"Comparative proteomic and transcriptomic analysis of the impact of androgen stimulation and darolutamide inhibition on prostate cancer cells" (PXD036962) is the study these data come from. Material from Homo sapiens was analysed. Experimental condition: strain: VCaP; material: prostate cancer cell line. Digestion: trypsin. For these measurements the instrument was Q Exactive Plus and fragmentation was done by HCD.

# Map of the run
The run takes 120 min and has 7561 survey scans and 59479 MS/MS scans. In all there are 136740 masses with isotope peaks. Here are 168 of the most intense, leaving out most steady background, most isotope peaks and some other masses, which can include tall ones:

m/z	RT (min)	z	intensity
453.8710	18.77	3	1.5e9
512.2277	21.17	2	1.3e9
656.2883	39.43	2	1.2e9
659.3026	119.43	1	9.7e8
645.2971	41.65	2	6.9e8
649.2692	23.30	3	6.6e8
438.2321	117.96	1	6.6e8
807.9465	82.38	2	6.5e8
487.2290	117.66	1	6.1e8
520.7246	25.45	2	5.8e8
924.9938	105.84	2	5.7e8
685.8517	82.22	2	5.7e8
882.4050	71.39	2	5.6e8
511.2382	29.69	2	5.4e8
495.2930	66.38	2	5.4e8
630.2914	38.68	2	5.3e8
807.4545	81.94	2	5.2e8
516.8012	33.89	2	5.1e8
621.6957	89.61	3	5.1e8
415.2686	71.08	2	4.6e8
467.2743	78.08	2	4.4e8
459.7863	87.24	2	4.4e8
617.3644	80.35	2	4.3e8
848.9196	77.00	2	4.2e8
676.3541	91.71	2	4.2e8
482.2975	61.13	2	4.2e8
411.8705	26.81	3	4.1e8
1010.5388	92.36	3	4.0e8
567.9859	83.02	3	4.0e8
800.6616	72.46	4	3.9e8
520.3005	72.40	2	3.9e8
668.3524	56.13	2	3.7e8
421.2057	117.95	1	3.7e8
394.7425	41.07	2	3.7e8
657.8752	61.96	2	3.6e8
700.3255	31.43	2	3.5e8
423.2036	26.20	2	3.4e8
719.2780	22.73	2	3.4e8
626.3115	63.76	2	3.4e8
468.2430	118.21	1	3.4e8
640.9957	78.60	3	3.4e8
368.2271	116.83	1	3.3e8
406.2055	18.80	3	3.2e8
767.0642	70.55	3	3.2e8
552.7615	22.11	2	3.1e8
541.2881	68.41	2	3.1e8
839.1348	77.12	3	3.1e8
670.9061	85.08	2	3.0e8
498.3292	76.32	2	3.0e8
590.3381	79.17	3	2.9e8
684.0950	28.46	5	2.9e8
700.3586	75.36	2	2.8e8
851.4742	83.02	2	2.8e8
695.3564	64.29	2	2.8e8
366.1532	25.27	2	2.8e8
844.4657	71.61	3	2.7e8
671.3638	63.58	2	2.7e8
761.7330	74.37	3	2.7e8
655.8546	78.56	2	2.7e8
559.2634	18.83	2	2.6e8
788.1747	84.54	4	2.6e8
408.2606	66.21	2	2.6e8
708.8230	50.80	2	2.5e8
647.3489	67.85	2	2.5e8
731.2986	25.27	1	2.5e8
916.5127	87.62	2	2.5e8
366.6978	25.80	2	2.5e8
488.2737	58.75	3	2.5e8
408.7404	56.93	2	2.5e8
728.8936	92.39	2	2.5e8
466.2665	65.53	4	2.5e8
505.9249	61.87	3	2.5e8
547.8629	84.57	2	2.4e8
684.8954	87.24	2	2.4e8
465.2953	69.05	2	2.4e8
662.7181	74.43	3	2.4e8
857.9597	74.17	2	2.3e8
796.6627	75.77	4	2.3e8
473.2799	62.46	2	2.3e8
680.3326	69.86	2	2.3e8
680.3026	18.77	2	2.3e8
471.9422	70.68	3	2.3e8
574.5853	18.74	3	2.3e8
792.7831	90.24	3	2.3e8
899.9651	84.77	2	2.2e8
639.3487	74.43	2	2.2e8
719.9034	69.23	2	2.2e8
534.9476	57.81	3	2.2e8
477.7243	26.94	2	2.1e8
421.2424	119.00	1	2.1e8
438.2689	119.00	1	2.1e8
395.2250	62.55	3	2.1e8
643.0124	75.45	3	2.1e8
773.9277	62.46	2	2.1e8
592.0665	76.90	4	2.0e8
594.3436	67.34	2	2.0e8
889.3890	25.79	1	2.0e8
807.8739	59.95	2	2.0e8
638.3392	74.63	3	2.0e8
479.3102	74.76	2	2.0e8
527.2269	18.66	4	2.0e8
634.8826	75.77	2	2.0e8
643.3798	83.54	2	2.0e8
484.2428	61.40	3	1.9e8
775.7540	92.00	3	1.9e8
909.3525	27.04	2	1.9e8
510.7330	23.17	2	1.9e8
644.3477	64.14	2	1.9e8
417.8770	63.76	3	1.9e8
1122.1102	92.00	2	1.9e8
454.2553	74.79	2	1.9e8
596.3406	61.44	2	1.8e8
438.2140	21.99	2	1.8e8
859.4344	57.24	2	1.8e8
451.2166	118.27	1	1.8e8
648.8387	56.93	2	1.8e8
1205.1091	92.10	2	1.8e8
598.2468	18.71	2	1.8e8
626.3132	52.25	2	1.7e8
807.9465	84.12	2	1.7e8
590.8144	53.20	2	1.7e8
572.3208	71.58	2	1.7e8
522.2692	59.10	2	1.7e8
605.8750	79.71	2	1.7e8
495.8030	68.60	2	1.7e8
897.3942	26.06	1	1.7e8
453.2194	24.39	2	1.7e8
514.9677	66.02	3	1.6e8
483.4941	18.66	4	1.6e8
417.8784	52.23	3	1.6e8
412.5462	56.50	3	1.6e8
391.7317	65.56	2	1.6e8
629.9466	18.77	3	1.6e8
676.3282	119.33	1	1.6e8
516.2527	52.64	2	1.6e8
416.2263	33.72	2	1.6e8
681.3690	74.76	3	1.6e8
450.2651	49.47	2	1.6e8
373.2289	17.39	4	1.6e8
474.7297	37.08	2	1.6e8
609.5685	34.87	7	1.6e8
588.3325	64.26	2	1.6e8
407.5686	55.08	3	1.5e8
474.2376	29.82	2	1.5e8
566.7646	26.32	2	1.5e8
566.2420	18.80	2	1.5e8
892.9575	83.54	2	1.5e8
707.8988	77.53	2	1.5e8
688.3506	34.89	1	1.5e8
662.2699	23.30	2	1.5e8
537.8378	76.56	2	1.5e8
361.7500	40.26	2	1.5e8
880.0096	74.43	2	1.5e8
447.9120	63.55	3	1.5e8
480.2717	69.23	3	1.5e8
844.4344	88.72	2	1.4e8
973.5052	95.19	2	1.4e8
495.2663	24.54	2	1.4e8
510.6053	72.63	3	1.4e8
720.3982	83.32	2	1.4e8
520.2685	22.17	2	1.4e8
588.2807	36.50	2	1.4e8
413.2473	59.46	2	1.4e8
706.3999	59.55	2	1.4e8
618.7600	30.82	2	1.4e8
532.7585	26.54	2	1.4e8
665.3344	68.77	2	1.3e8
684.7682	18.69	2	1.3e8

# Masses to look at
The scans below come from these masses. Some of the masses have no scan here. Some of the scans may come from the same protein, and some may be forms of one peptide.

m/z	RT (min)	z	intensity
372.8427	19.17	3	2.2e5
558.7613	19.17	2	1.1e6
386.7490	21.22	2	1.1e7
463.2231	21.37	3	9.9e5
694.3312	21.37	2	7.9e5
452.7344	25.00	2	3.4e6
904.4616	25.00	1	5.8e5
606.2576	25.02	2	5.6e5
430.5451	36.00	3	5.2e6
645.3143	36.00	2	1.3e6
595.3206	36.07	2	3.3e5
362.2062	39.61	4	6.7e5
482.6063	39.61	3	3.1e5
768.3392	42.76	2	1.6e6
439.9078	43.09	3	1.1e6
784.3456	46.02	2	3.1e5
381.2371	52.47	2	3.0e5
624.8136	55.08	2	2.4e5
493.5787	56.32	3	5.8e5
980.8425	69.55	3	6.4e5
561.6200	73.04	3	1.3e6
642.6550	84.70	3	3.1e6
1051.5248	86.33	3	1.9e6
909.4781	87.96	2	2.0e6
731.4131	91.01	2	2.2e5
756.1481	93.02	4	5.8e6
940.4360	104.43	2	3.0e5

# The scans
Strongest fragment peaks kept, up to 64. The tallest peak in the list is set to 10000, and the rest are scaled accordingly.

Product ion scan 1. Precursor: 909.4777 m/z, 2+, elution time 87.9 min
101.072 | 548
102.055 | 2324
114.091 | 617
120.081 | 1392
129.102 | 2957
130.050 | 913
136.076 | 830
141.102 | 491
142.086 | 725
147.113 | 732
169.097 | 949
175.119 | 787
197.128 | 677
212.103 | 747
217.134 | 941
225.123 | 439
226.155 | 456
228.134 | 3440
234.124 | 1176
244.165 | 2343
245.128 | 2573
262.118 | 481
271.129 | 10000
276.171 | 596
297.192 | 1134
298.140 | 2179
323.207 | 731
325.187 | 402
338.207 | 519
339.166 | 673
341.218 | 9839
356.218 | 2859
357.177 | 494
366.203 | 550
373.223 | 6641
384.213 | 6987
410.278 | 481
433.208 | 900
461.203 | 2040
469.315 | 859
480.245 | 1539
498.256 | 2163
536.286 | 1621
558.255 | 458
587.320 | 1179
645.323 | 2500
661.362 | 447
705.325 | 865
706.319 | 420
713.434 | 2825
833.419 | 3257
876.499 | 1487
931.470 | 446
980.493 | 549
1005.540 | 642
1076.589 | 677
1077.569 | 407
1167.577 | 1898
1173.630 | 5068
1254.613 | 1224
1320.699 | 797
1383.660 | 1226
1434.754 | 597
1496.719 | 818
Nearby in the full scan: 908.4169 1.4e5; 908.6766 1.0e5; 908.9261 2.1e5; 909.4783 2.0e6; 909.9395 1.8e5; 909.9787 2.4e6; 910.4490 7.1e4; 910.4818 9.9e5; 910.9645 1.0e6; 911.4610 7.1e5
Fragment ions: 147.113 = y1 | 244.165 = y2 | 341.218 = y3 | 469.315 = y4 | 713.434 = y6 | 876.499 = y7 | 1005.540 = y8 | 1173.630 = y10 | 587.320 = y10++ | 1320.699 = y11 | 1434.754 = y12 | 142.086 = b1 | 271.129 = b2 | 384.213 = b3 | 498.256 = b4 | 645.323 = b5 | 129.102 = y1-H2O | 226.155 = y2-H2O | 323.207 = y3-H2O | 366.203 = b3-H2O | 480.245 = b4-H2O | 114.091 = a1 | 356.218 = a3 | 141.102 = int(PA-CO) | 169.097 = int(PA) | 217.134 = int(FP-CO) | 228.134 = int(IN) | 234.124 = int(NF-CO) | 245.128 = int(FP) | 262.118 = int(NF) | 276.171 = int(FK) | 298.140 = int(PAE) | 339.166 = int(EIN-H2O) | 357.177 = int(EIN) | 373.223 = int(PFK) | 461.203 = int(PAEY) | 536.286 = int(YPFK) | 558.255 = int(PAEYP) | 705.325 = int(PAEYPF) | 102.055 = immonium E | 120.081 = immonium F | 136.076 = immonium Y
Suggested sequence: [Formyl]-IEINFPAEYPFKPPK
Estimated confidence: 85%
Source protein: Ubiquitin-conjugating enzyme E2 L3 (UBE2L3, P68036)

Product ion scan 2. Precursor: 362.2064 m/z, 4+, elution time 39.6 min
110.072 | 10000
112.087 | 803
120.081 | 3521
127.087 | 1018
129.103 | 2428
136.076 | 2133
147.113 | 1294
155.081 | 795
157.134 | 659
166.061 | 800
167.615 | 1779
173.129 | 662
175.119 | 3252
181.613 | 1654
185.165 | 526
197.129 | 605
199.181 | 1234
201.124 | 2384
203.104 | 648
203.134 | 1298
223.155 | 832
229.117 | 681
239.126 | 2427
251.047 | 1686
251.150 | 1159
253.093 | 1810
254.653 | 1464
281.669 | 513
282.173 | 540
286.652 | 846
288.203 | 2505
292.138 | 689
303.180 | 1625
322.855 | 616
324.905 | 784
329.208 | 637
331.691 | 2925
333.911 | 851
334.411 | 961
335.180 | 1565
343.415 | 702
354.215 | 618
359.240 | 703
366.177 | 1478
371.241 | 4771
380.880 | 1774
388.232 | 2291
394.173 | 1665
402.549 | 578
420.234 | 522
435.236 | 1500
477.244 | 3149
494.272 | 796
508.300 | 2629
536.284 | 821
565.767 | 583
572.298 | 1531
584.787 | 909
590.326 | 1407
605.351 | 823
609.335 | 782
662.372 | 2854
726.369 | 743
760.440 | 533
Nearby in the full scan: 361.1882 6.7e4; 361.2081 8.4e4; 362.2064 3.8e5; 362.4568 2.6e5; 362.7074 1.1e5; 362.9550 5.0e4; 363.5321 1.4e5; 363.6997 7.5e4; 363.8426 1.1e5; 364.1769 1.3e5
Fragment ions: 175.119 = y1 | 288.203 = y2 | 435.236 = y3 | 572.298 = y4 | 286.652 = y4++ | 335.180 = y5++ | 726.369 = y6 | 420.234 = y7++ | 127.087 = b3+++ | 494.272 = b4 | 371.241 = y3-CH4SO | 508.300 = y4-CH4SO | 254.653 = y4-CH4SO++ | 605.351 = y5-CH4SO | 303.180 = y5-CH4SO++ | 662.372 = y6-CH4SO | 388.232 = y7-CH4SO++ | 181.613 = b3-NH3++ | 477.244 = b4-NH3 | 239.126 = b4-NH3++ | 590.326 = b5-NH3 | 760.440 = b7-NH3 | 366.177 = int(LHD) | 110.072 = immonium H | 112.087 = immonium R-NH3
Suggested sequence: KLHDLLGPHM[Oxidation]LR
Estimated confidence: 99%
Source protein: Chromodomain-helicase-DNA-binding protein 3 (CHD3, Q12873) (or a close relative)

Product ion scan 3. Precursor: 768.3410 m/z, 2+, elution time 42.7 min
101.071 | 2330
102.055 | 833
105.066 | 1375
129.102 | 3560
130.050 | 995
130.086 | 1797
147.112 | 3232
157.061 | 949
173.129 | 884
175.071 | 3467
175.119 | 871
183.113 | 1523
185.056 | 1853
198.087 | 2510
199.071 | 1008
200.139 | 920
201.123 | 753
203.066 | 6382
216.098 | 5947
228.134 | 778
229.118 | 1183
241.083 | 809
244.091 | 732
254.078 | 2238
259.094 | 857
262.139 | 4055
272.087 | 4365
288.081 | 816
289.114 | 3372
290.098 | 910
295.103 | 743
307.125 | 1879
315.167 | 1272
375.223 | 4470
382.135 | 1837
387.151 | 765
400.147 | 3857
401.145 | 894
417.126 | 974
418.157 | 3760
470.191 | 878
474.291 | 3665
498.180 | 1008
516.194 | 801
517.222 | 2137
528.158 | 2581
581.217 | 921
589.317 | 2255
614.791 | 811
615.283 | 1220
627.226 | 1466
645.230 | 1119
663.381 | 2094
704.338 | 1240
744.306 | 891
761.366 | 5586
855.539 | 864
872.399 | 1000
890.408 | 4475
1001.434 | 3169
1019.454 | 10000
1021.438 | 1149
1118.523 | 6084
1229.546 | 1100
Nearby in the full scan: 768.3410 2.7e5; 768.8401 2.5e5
Fragment ions: 147.112 = y1 | 262.139 = y2 | 375.223 = y3 | 474.291 = y4 | 589.317 = y5 | 704.338 = y6 | 761.366 = y7 | 890.408 = y8 | 1019.454 = y9 | 1118.523 = y10 | 203.066 = b2 | 290.098 = b3 | 418.157 = b4 | 517.222 = b5 | 129.102 = y1-H2O | 130.086 = y1-NH3 | 872.399 = y8-H2O | 1001.434 = y9-H2O | 1229.546 = y11-NH3 | 614.791 = y11-H2O++ | 615.283 = y11-NH3++ | 185.056 = b2-H2O | 272.087 = b3-H2O | 400.147 = b4-H2O | 175.071 = a2 | 198.087 = int(SQ-H2O) | 200.139 = int(QV-CO) | 201.123 = int(VE-CO) | 216.098 = int(SQ) | 228.134 = int(QV) | 229.118 = int(VE) | 241.083 = int(EE-H2O) | 259.094 = int(EE) | 288.081 = int(GDD) | 315.167 = int(SQV) | 387.151 = int(GDDV) | 417.126 = int(EGDD) | 101.071 = immonium Q | 102.055 = immonium E
Suggested sequence: DSSQVEEGDDVLDK
Estimated confidence: 99%
Source protein: Ral GTPase-activating protein subunit alpha-2 (RALGAPA2, Q2PPJ7)

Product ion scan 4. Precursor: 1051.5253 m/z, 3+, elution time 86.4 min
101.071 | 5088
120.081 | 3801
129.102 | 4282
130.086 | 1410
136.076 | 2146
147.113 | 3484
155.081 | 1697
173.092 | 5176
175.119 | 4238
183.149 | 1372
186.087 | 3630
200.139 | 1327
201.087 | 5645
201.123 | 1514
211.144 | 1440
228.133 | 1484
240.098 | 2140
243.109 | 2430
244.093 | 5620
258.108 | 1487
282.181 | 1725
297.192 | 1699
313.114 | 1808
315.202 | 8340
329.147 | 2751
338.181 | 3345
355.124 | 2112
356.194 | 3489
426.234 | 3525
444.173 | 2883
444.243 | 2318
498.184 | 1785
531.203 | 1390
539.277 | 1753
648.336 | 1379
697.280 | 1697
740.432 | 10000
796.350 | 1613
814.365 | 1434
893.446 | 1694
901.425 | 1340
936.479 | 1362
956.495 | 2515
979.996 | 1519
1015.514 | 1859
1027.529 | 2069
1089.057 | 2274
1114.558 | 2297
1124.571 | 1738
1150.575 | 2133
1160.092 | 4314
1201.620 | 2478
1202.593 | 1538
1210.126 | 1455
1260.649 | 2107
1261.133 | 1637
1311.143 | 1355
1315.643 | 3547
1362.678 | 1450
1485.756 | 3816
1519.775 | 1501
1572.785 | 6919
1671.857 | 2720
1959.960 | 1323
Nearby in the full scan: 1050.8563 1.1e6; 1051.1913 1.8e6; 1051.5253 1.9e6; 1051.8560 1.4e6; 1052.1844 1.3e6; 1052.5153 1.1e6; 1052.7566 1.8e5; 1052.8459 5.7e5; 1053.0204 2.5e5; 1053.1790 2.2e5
Fragment ions: 147.113 = y1 | 315.202 = y3 | 444.243 = y4 | 740.432 = y7 | 956.495 = y9 | 1027.529 = y10 | 1114.558 = y11 | 1201.620 = y12 | 1315.643 = y13 | 1485.756 = y15 | 1572.785 = y16 | 1671.857 = y17 | 936.479 = y19++ | 979.996 = y20++ | 1015.514 = y21++ | 1089.057 = y22++ | 1124.571 = y23++ | 1160.092 = y24++ | 201.087 = b2 | 329.147 = b3 | 444.173 = b4 | 531.203 = b5 | 129.102 = y1-H2O | 130.086 = y1-NH3 | 200.139 = y2-H2O | 201.123 = y2-NH3 | 297.192 = y3-H2O | 426.234 = y4-H2O | 814.365 = b8-H2O | 173.092 = a2 | 228.133 = int(LN) | 240.098 = int(EQ-H2O) | 244.093 = int(QD) | 258.108 = int(EQ) | 101.071 = immonium Q | 120.081 = immonium F
Suggested sequence: AEQDSTTVAAFASSLVSGLNSSASEPAKEPAK as its M+2 isotope
Estimated confidence: 99%
Source protein: N(6)-adenosine-methyltransferase catalytic subunit METTL3 (METTL3, Q86U44)

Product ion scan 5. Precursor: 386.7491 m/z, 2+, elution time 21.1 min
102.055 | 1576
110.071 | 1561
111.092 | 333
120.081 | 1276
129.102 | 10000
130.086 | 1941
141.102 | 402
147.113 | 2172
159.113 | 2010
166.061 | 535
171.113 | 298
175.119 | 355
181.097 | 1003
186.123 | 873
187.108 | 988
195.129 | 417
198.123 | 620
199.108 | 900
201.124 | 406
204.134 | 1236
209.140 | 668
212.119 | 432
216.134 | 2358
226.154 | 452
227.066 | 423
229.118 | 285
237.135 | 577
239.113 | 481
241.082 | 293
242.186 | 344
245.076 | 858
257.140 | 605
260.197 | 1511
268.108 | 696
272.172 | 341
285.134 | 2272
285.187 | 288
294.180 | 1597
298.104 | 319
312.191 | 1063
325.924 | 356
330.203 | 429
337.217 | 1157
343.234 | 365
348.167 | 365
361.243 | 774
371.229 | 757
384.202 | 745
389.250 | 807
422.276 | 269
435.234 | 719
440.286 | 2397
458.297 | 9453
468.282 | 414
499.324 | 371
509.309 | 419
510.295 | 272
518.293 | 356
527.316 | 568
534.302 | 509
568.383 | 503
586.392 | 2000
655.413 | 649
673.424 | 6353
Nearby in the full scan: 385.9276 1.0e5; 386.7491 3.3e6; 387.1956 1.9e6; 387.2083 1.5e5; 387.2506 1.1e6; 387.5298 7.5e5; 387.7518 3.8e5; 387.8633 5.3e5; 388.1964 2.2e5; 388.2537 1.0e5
Fragment ions: 147.113 = y1 | 226.154 = b2 | 440.286 = b4 | 527.316 = b5 | 129.102 = y1-H2O | 130.086 = y1-NH3 | 422.276 = b4-H2O | 509.309 = b5-H2O | 510.295 = b5-NH3 | 499.324 = a5
Suggested sequence: KPTISVK
Estimated confidence: 65%
Other candidates: TIKPSVK 15%
Source protein: ATP-binding cassette sub-family A member 2 (ABCA2, Q9BZC7), if the peptide is right

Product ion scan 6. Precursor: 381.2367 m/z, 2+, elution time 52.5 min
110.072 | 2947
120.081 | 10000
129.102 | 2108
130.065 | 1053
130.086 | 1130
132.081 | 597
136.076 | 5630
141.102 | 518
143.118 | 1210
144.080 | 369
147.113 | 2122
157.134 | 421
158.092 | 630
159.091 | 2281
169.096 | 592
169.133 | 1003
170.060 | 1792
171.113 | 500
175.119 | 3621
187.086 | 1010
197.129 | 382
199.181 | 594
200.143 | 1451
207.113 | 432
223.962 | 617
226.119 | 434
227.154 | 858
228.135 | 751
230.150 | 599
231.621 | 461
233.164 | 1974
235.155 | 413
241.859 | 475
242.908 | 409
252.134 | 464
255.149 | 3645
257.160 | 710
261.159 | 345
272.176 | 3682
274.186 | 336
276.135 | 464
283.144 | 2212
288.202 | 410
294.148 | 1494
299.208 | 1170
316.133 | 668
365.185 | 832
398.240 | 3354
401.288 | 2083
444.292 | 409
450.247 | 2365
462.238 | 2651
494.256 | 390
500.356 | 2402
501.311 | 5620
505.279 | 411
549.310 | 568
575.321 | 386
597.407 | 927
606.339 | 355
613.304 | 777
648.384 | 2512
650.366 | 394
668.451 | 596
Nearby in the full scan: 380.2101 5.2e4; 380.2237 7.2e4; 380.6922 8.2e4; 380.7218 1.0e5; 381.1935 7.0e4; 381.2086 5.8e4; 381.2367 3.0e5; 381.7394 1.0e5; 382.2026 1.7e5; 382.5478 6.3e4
Fragment ions: 175.119 = y1 | 274.186 = y2 | 444.292 = y4 | 501.311 = y5 | 648.384 = y6 | 261.159 = b2 | 158.092 = y1-NH3 | 257.160 = y2-NH3 | 233.164 = a2 | 228.135 = int(GAV) | 276.135 = int(FGA) | 120.081 = immonium F
Suggested sequence: LFGAVVR
Estimated confidence: 95%
Source protein: BTB/POZ domain-containing protein 1 (BTBD1, Q9H0C5)

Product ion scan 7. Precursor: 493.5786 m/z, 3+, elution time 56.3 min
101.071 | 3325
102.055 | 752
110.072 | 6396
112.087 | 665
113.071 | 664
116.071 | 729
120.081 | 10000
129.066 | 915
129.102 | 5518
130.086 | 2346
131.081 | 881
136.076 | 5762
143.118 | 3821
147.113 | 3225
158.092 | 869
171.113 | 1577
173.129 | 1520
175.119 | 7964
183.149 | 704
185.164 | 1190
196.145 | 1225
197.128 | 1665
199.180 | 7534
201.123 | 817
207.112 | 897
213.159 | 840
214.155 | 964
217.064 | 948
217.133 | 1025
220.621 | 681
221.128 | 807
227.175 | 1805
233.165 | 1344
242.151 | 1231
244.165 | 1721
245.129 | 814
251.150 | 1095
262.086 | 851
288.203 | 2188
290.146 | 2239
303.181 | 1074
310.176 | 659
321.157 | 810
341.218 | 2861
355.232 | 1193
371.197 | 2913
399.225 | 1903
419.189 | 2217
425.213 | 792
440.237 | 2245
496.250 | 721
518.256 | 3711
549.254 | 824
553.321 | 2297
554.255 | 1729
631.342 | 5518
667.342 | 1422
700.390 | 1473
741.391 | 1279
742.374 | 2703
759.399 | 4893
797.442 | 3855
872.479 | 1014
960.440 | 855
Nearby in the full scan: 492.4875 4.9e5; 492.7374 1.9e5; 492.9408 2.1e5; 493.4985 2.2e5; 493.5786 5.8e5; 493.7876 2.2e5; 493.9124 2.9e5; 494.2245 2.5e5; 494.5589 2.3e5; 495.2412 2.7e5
Fragment ions: 175.119 = y1 | 303.181 = y2 | 440.237 = y3 | 220.621 = y3++ | 553.321 = y4 | 700.390 = y5 | 797.442 = y6 | 399.225 = y6++ | 262.086 = b2 | 158.092 = y1-NH3 | 101.071 = immonium Q | 110.072 = immonium H | 112.087 = immonium R-NH3 | 120.081 = immonium F
Suggested sequence: M[Oxidation]NTAFTPFLHQR
Estimated confidence: 99%
Source protein: Folliculin (FLCN, Q8NFG4)

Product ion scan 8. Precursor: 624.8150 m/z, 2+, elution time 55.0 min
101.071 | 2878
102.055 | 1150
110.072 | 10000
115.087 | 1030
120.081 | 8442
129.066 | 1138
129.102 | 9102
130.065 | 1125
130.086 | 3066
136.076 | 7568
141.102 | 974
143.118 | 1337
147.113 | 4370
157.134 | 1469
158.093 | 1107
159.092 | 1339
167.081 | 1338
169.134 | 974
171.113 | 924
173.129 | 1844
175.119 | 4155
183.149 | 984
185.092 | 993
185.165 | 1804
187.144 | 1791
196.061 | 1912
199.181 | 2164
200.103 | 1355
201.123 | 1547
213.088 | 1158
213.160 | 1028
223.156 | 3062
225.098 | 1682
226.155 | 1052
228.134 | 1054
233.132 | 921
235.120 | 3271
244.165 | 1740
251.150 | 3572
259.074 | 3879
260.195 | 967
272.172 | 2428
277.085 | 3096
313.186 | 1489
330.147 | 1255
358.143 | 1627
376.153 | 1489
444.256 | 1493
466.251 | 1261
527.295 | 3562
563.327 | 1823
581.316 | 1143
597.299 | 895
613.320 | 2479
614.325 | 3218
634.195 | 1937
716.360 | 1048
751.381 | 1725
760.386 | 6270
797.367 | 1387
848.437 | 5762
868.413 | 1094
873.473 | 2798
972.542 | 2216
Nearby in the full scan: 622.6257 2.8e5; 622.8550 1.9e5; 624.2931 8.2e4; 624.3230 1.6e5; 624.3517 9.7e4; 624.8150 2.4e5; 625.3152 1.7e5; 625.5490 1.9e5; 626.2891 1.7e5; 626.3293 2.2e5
Fragment ions: 175.119 = y1 | 272.172 = y2 | 466.251 = y4 | 613.320 = y5 | 760.386 = y6 | 873.473 = y7 | 972.542 = y8 | 277.085 = b2 | 376.153 = b3 | 158.093 = y1-NH3 | 213.088 = b2-CH4SO | 259.074 = b2-H2O | 358.143 = b3-H2O | 102.055 = a1 | 110.072 = immonium H | 120.081 = immonium F
Suggested sequence: EM[Oxidation]VIFFGHPR
Estimated confidence: 99%
Source protein: Kelch repeat and BTB domain-containing protein 7 (KBTBD7, Q8WVZ9) (or a close relative)

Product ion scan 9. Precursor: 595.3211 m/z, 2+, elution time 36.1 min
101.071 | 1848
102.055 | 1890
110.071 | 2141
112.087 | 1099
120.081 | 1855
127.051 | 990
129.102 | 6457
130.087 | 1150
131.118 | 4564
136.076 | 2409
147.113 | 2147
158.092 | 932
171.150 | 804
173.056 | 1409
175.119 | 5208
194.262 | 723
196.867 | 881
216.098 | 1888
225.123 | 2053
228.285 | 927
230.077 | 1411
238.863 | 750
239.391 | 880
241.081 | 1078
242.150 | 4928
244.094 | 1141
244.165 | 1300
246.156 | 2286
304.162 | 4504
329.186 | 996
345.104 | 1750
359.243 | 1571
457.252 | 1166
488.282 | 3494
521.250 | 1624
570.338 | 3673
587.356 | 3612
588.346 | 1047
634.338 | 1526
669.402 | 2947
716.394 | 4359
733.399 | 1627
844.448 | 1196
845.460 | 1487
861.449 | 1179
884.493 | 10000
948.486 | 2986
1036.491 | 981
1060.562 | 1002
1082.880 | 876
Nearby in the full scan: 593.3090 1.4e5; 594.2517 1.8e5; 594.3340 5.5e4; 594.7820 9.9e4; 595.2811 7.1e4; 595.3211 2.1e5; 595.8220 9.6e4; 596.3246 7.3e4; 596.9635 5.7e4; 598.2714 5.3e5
Fragment ions: 175.119 = y1 | 521.250 = y4 | 634.338 = y5 | 733.399 = y6 | 861.449 = y7 | 948.486 = y8 | 242.150 = b2 | 329.186 = b3 | 669.402 = b6 | 158.092 = y1-NH3 | 457.252 = y4-CH4SO | 570.338 = y5-CH4SO | 844.448 = y7-NH3 | 884.493 = y8-CH4SO | 225.123 = b2-NH3 | 101.071 = immonium Q | 112.087 = immonium R-NH3
Suggested sequence: LQSQVLQAM[Oxidation]R
Estimated confidence: 99%
Source protein: NADH dehydrogenase [ubiquinone] 1 alpha subcomplex assembly factor 3 (NDUFAF3, Q9BU61)

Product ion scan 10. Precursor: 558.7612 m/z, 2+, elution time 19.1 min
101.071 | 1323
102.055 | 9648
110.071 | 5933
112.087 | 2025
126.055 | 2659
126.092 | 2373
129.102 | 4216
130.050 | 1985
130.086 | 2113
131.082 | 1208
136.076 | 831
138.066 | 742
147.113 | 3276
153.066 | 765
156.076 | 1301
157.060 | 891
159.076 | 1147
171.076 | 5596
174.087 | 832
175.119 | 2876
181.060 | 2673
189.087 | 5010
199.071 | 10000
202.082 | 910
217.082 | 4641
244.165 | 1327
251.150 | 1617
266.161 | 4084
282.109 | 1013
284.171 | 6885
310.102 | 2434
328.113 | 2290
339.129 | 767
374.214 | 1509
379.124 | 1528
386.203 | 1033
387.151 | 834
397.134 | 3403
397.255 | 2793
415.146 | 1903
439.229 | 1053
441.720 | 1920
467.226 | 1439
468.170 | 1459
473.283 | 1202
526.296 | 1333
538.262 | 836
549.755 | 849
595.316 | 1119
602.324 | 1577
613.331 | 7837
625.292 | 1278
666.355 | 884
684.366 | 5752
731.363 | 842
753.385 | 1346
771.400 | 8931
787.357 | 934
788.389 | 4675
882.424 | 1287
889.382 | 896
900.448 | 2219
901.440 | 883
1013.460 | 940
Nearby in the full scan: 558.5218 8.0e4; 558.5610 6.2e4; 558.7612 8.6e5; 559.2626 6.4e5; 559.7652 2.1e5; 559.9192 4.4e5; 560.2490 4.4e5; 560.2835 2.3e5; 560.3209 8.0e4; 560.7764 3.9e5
Fragment ions: 147.113 = y1 | 284.171 = y2 | 397.255 = y3 | 526.296 = y4 | 613.331 = y5 | 684.366 = y6 | 771.400 = y7 | 386.203 = y7++ | 900.448 = y8 | 217.082 = b2 | 129.102 = y1-H2O | 130.086 = y1-NH3 | 266.161 = y2-H2O | 595.316 = y5-H2O | 666.355 = y6-H2O | 753.385 = y7-H2O | 882.424 = y8-H2O | 441.720 = y8-H2O++ | 199.071 = b2-H2O | 328.113 = b3-H2O | 415.146 = b4-H2O | 102.055 = a1 | 189.087 = a2 | 549.755 = p-H2O++ | 131.082 = int(SA-CO) | 159.076 = int(SA) | 251.150 = int(LH) | 467.226 = int(SELH) | 110.071 = immonium H
Suggested sequence: ESESASELHK
Estimated confidence: 99%
Source protein: Chromodomain-helicase-DNA-binding protein 1-like (CHD1L, Q86WJ1)
Apparently also in the isolation window: NSQGEEVAQR (2+, m/z 559.26): 175.119 = y1 | 202.082 = b2 | 374.214 = y3 | 473.283 = y4 | 602.324 = y5 | 731.363 = y6 | 788.389 = y7

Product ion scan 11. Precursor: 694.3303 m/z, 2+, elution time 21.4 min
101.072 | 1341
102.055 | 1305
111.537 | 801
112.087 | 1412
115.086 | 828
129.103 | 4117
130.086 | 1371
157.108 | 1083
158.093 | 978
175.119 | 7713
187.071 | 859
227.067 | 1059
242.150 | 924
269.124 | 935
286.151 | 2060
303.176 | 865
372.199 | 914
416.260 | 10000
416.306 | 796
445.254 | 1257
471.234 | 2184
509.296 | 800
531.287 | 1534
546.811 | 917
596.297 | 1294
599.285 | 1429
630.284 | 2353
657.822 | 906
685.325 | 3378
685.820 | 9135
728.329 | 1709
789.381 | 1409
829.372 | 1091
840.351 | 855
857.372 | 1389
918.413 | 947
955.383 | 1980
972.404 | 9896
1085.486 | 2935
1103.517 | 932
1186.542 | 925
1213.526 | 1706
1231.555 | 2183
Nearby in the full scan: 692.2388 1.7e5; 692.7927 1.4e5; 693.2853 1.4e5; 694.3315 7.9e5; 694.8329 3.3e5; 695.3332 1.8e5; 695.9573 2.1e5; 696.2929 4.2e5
Fragment ions: 175.119 = y1 | 303.176 = y2 | 416.260 = y3 | 531.287 = y4 | 789.381 = y6 | 918.413 = y7 | 1231.555 = y10 | 599.285 = b5 | 728.329 = b6 | 857.372 = b7 | 972.404 = b8 | 1085.486 = b9 | 1213.526 = b10 | 157.108 = y1-H2O | 158.093 = y1-NH3 | 286.151 = y2-NH3 | 840.351 = b7-NH3 | 955.383 = b8-NH3 | 829.372 = a7 | 685.325 = p-H2O++ | 685.820 = p-NH3++ | 242.150 = int(LQ) | 101.072 = immonium Q | 102.055 = immonium E | 112.087 = immonium R-NH3
Suggested sequence: RGQQEEEDLQR
Estimated confidence: 99%
Source protein: Ankyrin repeat domain-containing protein 13D (ANKRD13D, Q6ZTN6)

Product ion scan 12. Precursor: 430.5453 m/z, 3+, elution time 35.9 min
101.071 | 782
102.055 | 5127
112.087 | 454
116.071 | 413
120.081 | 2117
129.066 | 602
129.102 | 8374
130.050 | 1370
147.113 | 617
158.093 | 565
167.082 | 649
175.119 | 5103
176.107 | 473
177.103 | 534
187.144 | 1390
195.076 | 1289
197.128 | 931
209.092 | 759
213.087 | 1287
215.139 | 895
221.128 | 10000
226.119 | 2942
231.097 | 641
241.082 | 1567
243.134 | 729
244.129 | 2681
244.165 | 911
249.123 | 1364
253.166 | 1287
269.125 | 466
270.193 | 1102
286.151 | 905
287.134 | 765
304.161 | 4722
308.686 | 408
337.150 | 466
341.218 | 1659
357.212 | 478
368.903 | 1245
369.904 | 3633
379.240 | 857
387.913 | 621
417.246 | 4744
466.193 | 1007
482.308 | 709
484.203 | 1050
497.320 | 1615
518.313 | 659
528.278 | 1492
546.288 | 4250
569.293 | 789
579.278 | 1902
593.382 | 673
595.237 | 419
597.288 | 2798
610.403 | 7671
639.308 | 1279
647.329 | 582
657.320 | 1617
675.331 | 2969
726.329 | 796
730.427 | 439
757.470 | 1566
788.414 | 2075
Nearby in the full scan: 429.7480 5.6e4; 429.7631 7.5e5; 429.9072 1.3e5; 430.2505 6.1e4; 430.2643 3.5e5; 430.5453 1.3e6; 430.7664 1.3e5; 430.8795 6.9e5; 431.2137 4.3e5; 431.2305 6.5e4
Fragment ions: 175.119 = y1 | 304.161 = y2 | 417.246 = y3 | 546.288 = y4 | 675.331 = y5 | 788.414 = y6 | 158.093 = y1-NH3 | 286.151 = y2-H2O | 287.134 = y2-NH3 | 528.278 = y4-H2O | 657.320 = y5-H2O | 241.082 = b2-H2O | 484.203 = b4-H2O | 597.288 = b5-H2O | 726.329 = b6-H2O | 102.055 = a1 | 231.097 = a2 | 357.212 = int(DKI) | 112.087 = immonium R-NH3
Suggested sequence: EEDKIEEIER
Estimated confidence: 99%
Source protein: Chromodomain-helicase-DNA-binding protein 3 (CHD3, Q12873)

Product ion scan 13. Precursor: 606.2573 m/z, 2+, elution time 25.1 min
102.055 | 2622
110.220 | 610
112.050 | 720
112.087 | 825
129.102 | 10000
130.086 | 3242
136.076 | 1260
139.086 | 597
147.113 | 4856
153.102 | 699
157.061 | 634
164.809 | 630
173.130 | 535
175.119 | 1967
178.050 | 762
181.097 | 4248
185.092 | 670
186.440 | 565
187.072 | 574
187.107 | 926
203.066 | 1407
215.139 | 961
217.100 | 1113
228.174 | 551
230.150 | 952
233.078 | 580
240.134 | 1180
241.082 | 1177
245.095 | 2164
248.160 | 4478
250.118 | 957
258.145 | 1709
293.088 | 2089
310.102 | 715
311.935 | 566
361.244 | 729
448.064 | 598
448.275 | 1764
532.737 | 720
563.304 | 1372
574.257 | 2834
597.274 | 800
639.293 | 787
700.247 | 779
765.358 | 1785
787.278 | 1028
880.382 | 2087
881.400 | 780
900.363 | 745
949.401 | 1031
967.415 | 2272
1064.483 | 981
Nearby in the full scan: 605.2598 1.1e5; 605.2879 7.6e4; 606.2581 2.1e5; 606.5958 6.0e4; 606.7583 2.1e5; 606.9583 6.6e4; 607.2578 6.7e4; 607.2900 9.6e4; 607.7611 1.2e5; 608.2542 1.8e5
Fragment ions: 147.113 = y1 | 248.160 = y2 | 361.244 = y3 | 448.275 = y4 | 563.304 = y5 | 765.358 = y7 | 880.382 = y8 | 967.415 = y9 | 1064.483 = y10 | 532.737 = y10++ | 245.095 = b2 | 129.102 = y1-H2O | 130.086 = y1-NH3 | 230.150 = y2-H2O | 949.401 = y9-H2O | 181.097 = b2-CH4SO | 217.100 = a2 | 574.257 = p-CH4SO++
Suggested sequence: M[Oxidation]PSDSDDSLTK
Estimated confidence: 99%
Source protein: Ral GTPase-activating protein subunit alpha-2 (RALGAPA2, Q2PPJ7) (or a close relative)

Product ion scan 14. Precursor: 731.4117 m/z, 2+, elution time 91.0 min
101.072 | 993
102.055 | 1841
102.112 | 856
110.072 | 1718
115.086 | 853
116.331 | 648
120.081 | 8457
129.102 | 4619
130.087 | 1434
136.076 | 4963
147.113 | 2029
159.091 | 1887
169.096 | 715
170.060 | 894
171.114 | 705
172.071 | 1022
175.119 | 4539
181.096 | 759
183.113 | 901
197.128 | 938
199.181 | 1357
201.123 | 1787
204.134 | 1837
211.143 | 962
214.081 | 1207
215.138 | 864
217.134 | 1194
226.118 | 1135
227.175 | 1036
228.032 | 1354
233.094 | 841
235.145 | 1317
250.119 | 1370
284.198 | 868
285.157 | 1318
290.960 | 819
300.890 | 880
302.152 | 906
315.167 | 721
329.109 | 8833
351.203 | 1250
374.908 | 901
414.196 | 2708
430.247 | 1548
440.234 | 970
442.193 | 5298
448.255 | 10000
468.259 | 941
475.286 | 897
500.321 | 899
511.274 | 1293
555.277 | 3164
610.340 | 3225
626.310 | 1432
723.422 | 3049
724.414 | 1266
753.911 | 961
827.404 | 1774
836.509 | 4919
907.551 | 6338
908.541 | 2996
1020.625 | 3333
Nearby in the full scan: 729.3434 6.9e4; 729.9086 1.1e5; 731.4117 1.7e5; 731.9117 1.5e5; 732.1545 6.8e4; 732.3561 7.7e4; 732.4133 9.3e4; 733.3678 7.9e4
Fragment ions: 175.119 = y1 | 440.234 = y3 | 511.274 = y4 | 610.340 = y5 | 723.422 = y6 | 836.509 = y7 | 907.551 = y8 | 1020.625 = y9 | 214.081 = b2 | 329.109 = b3 | 442.193 = b4 | 555.277 = b5 | 626.310 = b6 | 414.196 = a4 | 284.198 = int(IVA) | 101.072 = immonium Q | 110.072 = immonium H
Suggested sequence: [Formyl]-GQDLLALIVAQHR
Estimated confidence: 90%
Source protein: Chromodomain-helicase-DNA-binding protein 1-like (CHD1L, Q86WJ1)

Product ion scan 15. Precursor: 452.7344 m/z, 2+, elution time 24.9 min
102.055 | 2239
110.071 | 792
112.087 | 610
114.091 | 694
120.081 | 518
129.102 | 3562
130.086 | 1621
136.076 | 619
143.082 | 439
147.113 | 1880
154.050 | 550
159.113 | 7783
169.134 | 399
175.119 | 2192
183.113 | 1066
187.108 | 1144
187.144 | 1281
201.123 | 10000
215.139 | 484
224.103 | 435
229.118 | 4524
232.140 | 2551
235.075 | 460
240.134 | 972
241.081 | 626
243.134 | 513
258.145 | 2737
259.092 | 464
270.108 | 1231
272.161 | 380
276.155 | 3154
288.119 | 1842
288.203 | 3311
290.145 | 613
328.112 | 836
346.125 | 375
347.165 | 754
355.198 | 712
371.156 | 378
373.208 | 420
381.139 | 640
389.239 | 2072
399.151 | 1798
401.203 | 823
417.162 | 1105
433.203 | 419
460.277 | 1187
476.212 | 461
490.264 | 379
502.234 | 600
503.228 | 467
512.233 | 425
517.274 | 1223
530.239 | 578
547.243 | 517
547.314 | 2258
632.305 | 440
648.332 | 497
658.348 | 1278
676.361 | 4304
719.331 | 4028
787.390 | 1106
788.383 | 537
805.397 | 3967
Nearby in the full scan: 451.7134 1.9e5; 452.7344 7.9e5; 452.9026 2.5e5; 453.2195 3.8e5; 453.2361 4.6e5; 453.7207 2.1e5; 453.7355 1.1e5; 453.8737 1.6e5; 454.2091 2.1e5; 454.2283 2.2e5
Fragment ions: 147.113 = y1 | 276.155 = y2 | 389.239 = y3 | 460.277 = y4 | 547.314 = y5 | 805.397 = y7 | 229.118 = b2 | 129.102 = y1-H2O | 130.086 = y1-NH3 | 258.145 = y2-H2O | 658.348 = y6-H2O | 787.390 = y7-H2O | 201.123 = a2 | 215.139 = int(IE-CO) | 241.081 = int(EE-H2O) | 243.134 = int(IE) | 259.092 = int(EE) | 270.108 = int(ESA-H2O) | 272.161 = int(SAI) | 288.119 = int(ESA) | 328.112 = int(EES-H2O) | 346.125 = int(EES) | 401.203 = int(ESAI) | 417.162 = int(EESA) | 102.055 = immonium E
Suggested sequence: VEESAIEK
Estimated confidence: 99%
Source protein: RNA-binding protein 34 (RBM34, P42696)

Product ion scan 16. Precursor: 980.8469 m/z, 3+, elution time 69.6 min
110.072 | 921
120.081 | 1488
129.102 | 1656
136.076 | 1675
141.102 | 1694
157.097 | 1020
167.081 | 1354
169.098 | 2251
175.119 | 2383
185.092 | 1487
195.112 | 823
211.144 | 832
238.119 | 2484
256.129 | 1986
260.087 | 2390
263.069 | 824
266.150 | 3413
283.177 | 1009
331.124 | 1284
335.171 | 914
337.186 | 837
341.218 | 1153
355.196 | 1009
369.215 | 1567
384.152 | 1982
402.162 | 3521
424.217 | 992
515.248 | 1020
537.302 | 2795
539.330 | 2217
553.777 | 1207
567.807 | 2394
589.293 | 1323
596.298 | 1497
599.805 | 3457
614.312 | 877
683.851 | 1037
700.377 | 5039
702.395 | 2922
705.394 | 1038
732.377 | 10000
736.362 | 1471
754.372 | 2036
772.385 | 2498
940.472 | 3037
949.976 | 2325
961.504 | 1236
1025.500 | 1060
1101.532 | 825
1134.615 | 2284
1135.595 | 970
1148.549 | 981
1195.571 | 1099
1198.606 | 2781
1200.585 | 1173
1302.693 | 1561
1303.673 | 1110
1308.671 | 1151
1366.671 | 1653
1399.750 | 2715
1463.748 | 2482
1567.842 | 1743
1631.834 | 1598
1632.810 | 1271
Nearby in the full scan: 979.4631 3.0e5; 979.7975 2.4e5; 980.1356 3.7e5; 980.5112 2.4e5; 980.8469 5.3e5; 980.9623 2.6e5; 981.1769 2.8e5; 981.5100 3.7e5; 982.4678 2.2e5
Fragment ions: 175.119 = y1 | 1198.606 = y10 | 599.805 = y10++ | 683.851 = y12++ | 1463.748 = y13 | 732.377 = y13++ | 1631.834 = y15 | 185.092 = b2 | 355.196 = b4 | 614.312 = b7 | 772.385 = b9 | 940.472 = b11 | 1308.671 = b15 | 567.807 = y10-CH4SO++ | 1302.693 = y12-CH4SO | 1399.750 = y13-CH4SO | 700.377 = y13-CH4SO++ | 1567.842 = y15-CH4SO | 167.081 = b2-H2O | 337.186 = b4-H2O | 424.217 = b5-H2O | 596.298 = b7-H2O | 754.372 = b9-H2O | 157.097 = a2 | 238.119 = int(SAP-H2O) | 256.129 = int(SAP) | 266.150 = int(PAP) | 369.215 = int(PSAL) | 537.302 = int(PAPSAL) | 110.072 = immonium H | 120.081 = immonium F
Suggested sequence: SPLGSTASAPAPSALPAPPAPPVFHGM[Oxidation]LER as its M+1 isotope
Estimated confidence: 90%
Source protein: Histone-lysine N-methyltransferase SETDB1 (SETDB1, Q15047)

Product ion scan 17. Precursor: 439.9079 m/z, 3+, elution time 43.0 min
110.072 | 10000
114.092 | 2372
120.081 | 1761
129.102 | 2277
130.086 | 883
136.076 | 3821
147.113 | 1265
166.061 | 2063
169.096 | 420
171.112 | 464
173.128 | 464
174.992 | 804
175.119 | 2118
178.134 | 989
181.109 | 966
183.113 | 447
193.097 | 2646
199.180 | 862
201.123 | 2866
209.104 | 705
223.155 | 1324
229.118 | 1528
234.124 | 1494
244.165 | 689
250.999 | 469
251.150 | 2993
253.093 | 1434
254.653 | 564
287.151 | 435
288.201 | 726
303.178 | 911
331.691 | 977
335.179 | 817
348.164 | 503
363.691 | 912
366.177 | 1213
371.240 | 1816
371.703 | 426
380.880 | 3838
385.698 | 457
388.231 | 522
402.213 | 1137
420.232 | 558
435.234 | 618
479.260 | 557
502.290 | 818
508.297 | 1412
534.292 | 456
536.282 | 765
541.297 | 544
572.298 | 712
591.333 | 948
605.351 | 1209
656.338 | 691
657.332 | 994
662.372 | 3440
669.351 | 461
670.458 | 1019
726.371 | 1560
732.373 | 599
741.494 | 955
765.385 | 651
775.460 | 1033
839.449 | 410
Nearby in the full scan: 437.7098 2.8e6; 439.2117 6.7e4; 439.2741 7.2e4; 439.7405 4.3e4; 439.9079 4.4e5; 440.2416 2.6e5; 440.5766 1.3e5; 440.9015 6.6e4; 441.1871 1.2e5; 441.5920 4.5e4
Relative to scan 2, this peptide measures about 128.09 Da lighter. Shared peaks include that scan's y1, y2, y3, y4, y5++, y6 and y7++. Moved by the same mass: that scan's b4 to 366.177 (b3 here).
Fragment ions: 175.119 = y1 | 288.201 = y2 | 435.234 = y3 | 572.298 = y4 | 669.351 = y5 | 335.179 = y5++ | 726.371 = y6 | 363.691 = y6++ | 839.449 = y7 | 420.232 = y7++ | 534.292 = y9++ | 402.213 = y10+++ | 251.150 = b2 | 366.177 = b3 | 479.260 = b4 | 371.240 = y3-CH4SO | 508.297 = y4-CH4SO | 605.351 = y5-CH4SO | 303.178 = y5-CH4SO++ | 662.372 = y6-CH4SO | 331.691 = y6-CH4SO++ | 775.460 = y7-CH4SO | 388.231 = y7-CH4SO++ | 502.290 = y9-CH4SO++ | 348.164 = b3-H2O | 223.155 = a2 | 110.072 = immonium H
Suggested sequence: LHDLLGPHM[Oxidation]LR
Estimated confidence: 99%
Source protein: Chromodomain-helicase-DNA-binding protein 3 (CHD3, Q12873) (or a close relative)

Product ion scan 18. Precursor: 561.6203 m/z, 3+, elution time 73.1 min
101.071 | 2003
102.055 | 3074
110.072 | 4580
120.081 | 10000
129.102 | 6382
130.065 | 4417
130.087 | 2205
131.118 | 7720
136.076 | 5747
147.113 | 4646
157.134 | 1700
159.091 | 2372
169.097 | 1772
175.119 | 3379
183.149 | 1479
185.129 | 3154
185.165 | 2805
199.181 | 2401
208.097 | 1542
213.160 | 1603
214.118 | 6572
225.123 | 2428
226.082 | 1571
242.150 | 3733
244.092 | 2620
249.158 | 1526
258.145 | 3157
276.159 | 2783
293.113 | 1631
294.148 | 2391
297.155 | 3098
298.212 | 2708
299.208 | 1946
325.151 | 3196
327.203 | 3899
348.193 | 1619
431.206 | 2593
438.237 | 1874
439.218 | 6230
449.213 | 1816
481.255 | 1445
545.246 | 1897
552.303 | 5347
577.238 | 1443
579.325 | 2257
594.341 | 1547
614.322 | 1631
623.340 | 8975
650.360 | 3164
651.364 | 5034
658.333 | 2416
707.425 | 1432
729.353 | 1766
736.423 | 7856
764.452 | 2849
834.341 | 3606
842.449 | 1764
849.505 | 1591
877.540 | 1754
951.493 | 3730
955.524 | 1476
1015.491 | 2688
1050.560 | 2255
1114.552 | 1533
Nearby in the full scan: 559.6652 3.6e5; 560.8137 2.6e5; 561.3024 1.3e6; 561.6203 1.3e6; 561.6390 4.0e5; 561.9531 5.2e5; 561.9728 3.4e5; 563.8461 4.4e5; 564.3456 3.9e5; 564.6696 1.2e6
Fragment ions: 147.113 = y1 | 276.159 = y2 | 439.218 = y3 | 552.303 = y4 | 623.340 = y5 | 736.423 = y6 | 849.505 = y7 | 577.238 = b4 | 834.341 = b6 | 129.102 = y1-H2O | 130.087 = y1-NH3 | 258.145 = y2-H2O | 298.212 = int(IIA) | 348.193 = int(ALY) | 101.071 = immonium Q | 102.055 = immonium E | 136.076 = immonium Y | 159.091 = immonium W
Suggested sequence: M[Oxidation]KDWQEIIALYEK
Estimated confidence: 99%
Source protein: CDK5 regulatory subunit-associated protein 3 (CDK5RAP3, Q96JB5)

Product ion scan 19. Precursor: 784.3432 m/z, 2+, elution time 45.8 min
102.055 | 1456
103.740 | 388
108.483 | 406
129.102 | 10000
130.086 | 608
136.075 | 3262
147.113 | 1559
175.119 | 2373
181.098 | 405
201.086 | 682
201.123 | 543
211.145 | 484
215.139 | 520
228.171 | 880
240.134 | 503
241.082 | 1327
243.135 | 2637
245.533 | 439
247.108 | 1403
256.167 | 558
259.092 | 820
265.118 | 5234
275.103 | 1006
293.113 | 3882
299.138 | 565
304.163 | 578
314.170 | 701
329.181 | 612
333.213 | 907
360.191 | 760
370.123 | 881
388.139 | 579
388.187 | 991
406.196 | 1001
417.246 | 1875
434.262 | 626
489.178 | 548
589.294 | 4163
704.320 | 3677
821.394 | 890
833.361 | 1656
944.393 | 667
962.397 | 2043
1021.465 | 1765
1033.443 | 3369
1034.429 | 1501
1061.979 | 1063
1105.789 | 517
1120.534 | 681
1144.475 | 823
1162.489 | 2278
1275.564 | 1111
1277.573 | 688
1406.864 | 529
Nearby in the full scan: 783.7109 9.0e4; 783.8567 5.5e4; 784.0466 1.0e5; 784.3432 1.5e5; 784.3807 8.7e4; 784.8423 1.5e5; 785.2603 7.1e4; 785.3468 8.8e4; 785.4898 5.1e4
Fragment ions: 175.119 = y1 | 304.163 = y2 | 417.246 = y3 | 589.294 = y5 | 704.320 = y6 | 833.361 = y7 | 962.397 = y8 | 1033.443 = y9 | 1162.489 = y10 | 1275.564 = y11 | 293.113 = b2 | 406.196 = b3 | 944.393 = y8-H2O | 1144.475 = y10-H2O | 275.103 = b2-H2O | 388.187 = b3-H2O | 102.055 = a1 | 265.118 = a2 | 201.086 = int(EA) | 215.139 = int(LE-CO) | 241.082 = int(EE-H2O) | 243.135 = int(LE) | 259.092 = int(EE) | 314.170 = int(LEA) | 136.075 = immonium Y
Suggested sequence: EYLEAEEN[Deamidated]GDLER
Estimated confidence: 99%
Source protein: Splicing factor ESS-2 homolog (ESS2, Q96DF8)

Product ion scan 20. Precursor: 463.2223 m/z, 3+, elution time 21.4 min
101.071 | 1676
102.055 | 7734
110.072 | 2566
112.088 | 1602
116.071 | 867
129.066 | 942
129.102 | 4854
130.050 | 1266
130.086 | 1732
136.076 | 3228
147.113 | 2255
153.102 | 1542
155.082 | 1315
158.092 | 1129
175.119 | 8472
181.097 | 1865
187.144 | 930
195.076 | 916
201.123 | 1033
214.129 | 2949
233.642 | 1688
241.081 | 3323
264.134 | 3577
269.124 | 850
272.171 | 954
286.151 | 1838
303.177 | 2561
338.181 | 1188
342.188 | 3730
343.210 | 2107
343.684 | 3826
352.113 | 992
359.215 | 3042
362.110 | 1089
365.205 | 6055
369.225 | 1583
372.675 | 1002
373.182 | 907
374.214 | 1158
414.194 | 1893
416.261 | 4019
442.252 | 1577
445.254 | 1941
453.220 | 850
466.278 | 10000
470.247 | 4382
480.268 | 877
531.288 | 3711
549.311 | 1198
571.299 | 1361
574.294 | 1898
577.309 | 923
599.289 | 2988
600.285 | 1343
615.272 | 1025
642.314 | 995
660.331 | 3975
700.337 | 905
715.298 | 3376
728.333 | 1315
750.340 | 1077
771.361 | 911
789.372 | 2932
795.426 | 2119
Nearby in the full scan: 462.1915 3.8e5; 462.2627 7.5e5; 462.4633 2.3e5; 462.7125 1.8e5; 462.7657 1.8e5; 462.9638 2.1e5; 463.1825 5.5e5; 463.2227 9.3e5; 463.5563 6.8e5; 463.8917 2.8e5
The same neutral mass as scan 11, in a different charge state and at about the same time. Shared peaks include scan 11's b5, b6, y1, y2, y3, y4 and y6.
Fragment ions: 175.119 = y1 | 303.177 = y2 | 416.261 = y3 | 531.288 = y4 | 660.331 = y5 | 789.372 = y6 | 214.129 = b2 | 342.188 = b3 | 470.247 = b4 | 599.289 = b5 | 728.333 = b6 | 158.092 = y1-NH3 | 286.151 = y2-NH3 | 642.314 = y5-H2O | 771.361 = y6-H2O | 453.220 = b4-NH3 | 442.252 = a4 | 571.299 = a5 | 700.337 = a6 | 101.071 = immonium Q | 102.055 = immonium E | 112.088 = immonium R-NH3
Suggested sequence: RGQQEEEDLQR
Estimated confidence: 99%
Source protein: Ankyrin repeat domain-containing protein 13D (ANKRD13D, Q6ZTN6)

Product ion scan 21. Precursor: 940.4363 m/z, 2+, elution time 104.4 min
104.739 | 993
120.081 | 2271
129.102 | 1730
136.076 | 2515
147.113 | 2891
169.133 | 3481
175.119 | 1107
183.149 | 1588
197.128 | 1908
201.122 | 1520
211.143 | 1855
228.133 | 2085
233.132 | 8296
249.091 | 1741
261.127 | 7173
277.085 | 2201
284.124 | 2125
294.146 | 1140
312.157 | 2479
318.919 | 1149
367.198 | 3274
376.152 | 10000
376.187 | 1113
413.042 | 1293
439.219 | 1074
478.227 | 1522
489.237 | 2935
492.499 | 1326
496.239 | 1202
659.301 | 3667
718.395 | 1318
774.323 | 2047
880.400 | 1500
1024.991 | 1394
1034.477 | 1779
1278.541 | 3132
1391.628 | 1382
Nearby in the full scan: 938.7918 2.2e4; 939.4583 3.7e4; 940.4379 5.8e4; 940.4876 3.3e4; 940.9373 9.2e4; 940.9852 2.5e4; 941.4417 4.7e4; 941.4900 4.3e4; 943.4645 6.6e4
Fragment ions: 147.113 = y1 | 367.198 = y3 | 496.239 = y4 | 659.301 = y5 | 774.323 = y6 | 1034.477 = y8 | 1278.541 = y10 | 1391.628 = y11 | 261.127 = b2 | 376.152 = b3 | 489.237 = b4 | 129.102 = y1-H2O | 478.227 = y4-H2O | 197.128 = b2-CH4SO | 233.132 = a2 | 376.187 = int(DFL) | 120.081 = immonium F | 136.076 = immonium Y
Suggested sequence: M[Oxidation]LDLLEDFLDYEGYK
Estimated confidence: 99%
Source protein: Chromodomain-helicase-DNA-binding protein 3 (CHD3, Q12873)

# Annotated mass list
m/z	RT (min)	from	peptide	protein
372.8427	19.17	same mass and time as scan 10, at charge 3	ESESASELHK	CHD1L
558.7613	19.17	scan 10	ESESASELHK	CHD1L
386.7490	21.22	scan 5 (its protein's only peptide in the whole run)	KPTISVK (uncertain)	ABCA2, if the peptide is right (rests on one peptide)
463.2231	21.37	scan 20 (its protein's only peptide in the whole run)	RGQQEEEDLQR	ANKRD13D (rests on one peptide)
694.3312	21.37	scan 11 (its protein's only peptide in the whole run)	RGQQEEEDLQR	ANKRD13D (rests on one peptide)
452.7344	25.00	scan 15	VEESAIEK	RBM34
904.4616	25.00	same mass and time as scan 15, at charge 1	VEESAIEK	RBM34
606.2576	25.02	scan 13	M[Oxidation]PSDSDDSLTK	RALGAPA2 (or a close relative)
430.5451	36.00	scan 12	EEDKIEEIER	CHD3
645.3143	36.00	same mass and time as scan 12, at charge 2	EEDKIEEIER	CHD3
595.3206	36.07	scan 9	LQSQVLQAM[Oxidation]R	NDUFAF3
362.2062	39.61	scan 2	KLHDLLGPHM[Oxidation]LR	CHD3 (or a close relative)
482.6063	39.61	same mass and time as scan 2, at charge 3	KLHDLLGPHM[Oxidation]LR	CHD3 (or a close relative)
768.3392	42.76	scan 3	DSSQVEEGDDVLDK	RALGAPA2
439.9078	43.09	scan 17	LHDLLGPHM[Oxidation]LR	CHD3 (or a close relative)
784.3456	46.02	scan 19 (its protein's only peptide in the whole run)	EYLEAEEN[Deamidated]GDLER	ESS2 (rests on one peptide)
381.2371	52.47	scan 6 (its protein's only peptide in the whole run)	LFGAVVR	BTBD1 (rests on one peptide)
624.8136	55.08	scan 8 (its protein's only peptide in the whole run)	EM[Oxidation]VIFFGHPR	KBTBD7 (or a close relative) (rests on one peptide)
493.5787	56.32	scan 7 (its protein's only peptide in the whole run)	M[Oxidation]NTAFTPFLHQR	FLCN (rests on one peptide)
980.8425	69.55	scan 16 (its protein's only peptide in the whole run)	SPLGSTASAPAPSALPAPPAPPVFHGM[Oxidation]LER as its M+1 isotope	SETDB1 (rests on one peptide)
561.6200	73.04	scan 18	M[Oxidation]KDWQEIIALYEK	CDK5RAP3
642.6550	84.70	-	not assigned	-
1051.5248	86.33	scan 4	AEQDSTTVAAFASSLVSGLNSSASEPAKEPAK as its M+2 isotope	METTL3
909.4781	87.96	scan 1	[Formyl]-IEINFPAEYPFKPPK	UBE2L3
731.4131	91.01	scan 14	[Formyl]-GQDLLALIVAQHR	CHD1L
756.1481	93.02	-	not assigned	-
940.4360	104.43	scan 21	M[Oxidation]LDLLEDFLDYEGYK	CHD3

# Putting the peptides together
- Scans 2, 12, 17 and 21: 4 peptides of Chromodomain-helicase-DNA-binding protein 3 (CHD3, Q12873). These scans cover residues 955-966, 1088-1102 and 1295-1304 of its 2000 residues. 2 of the peptides could also come from a close relative.
- Scans 3 and 13: 2 peptides of Ral GTPase-activating protein subunit alpha-2 (RALGAPA2, Q2PPJ7). These scans cover residues 1509-1522 and 1725-1735 of its 1873 residues. 1 of the peptides could also come from a close relative.
- Scans 10 and 14: 2 peptides of Chromodomain-helicase-DNA-binding protein 1-like (CHD1L, Q86WJ1). These scans cover residues 243-252 and 794-806 of its 897 residues.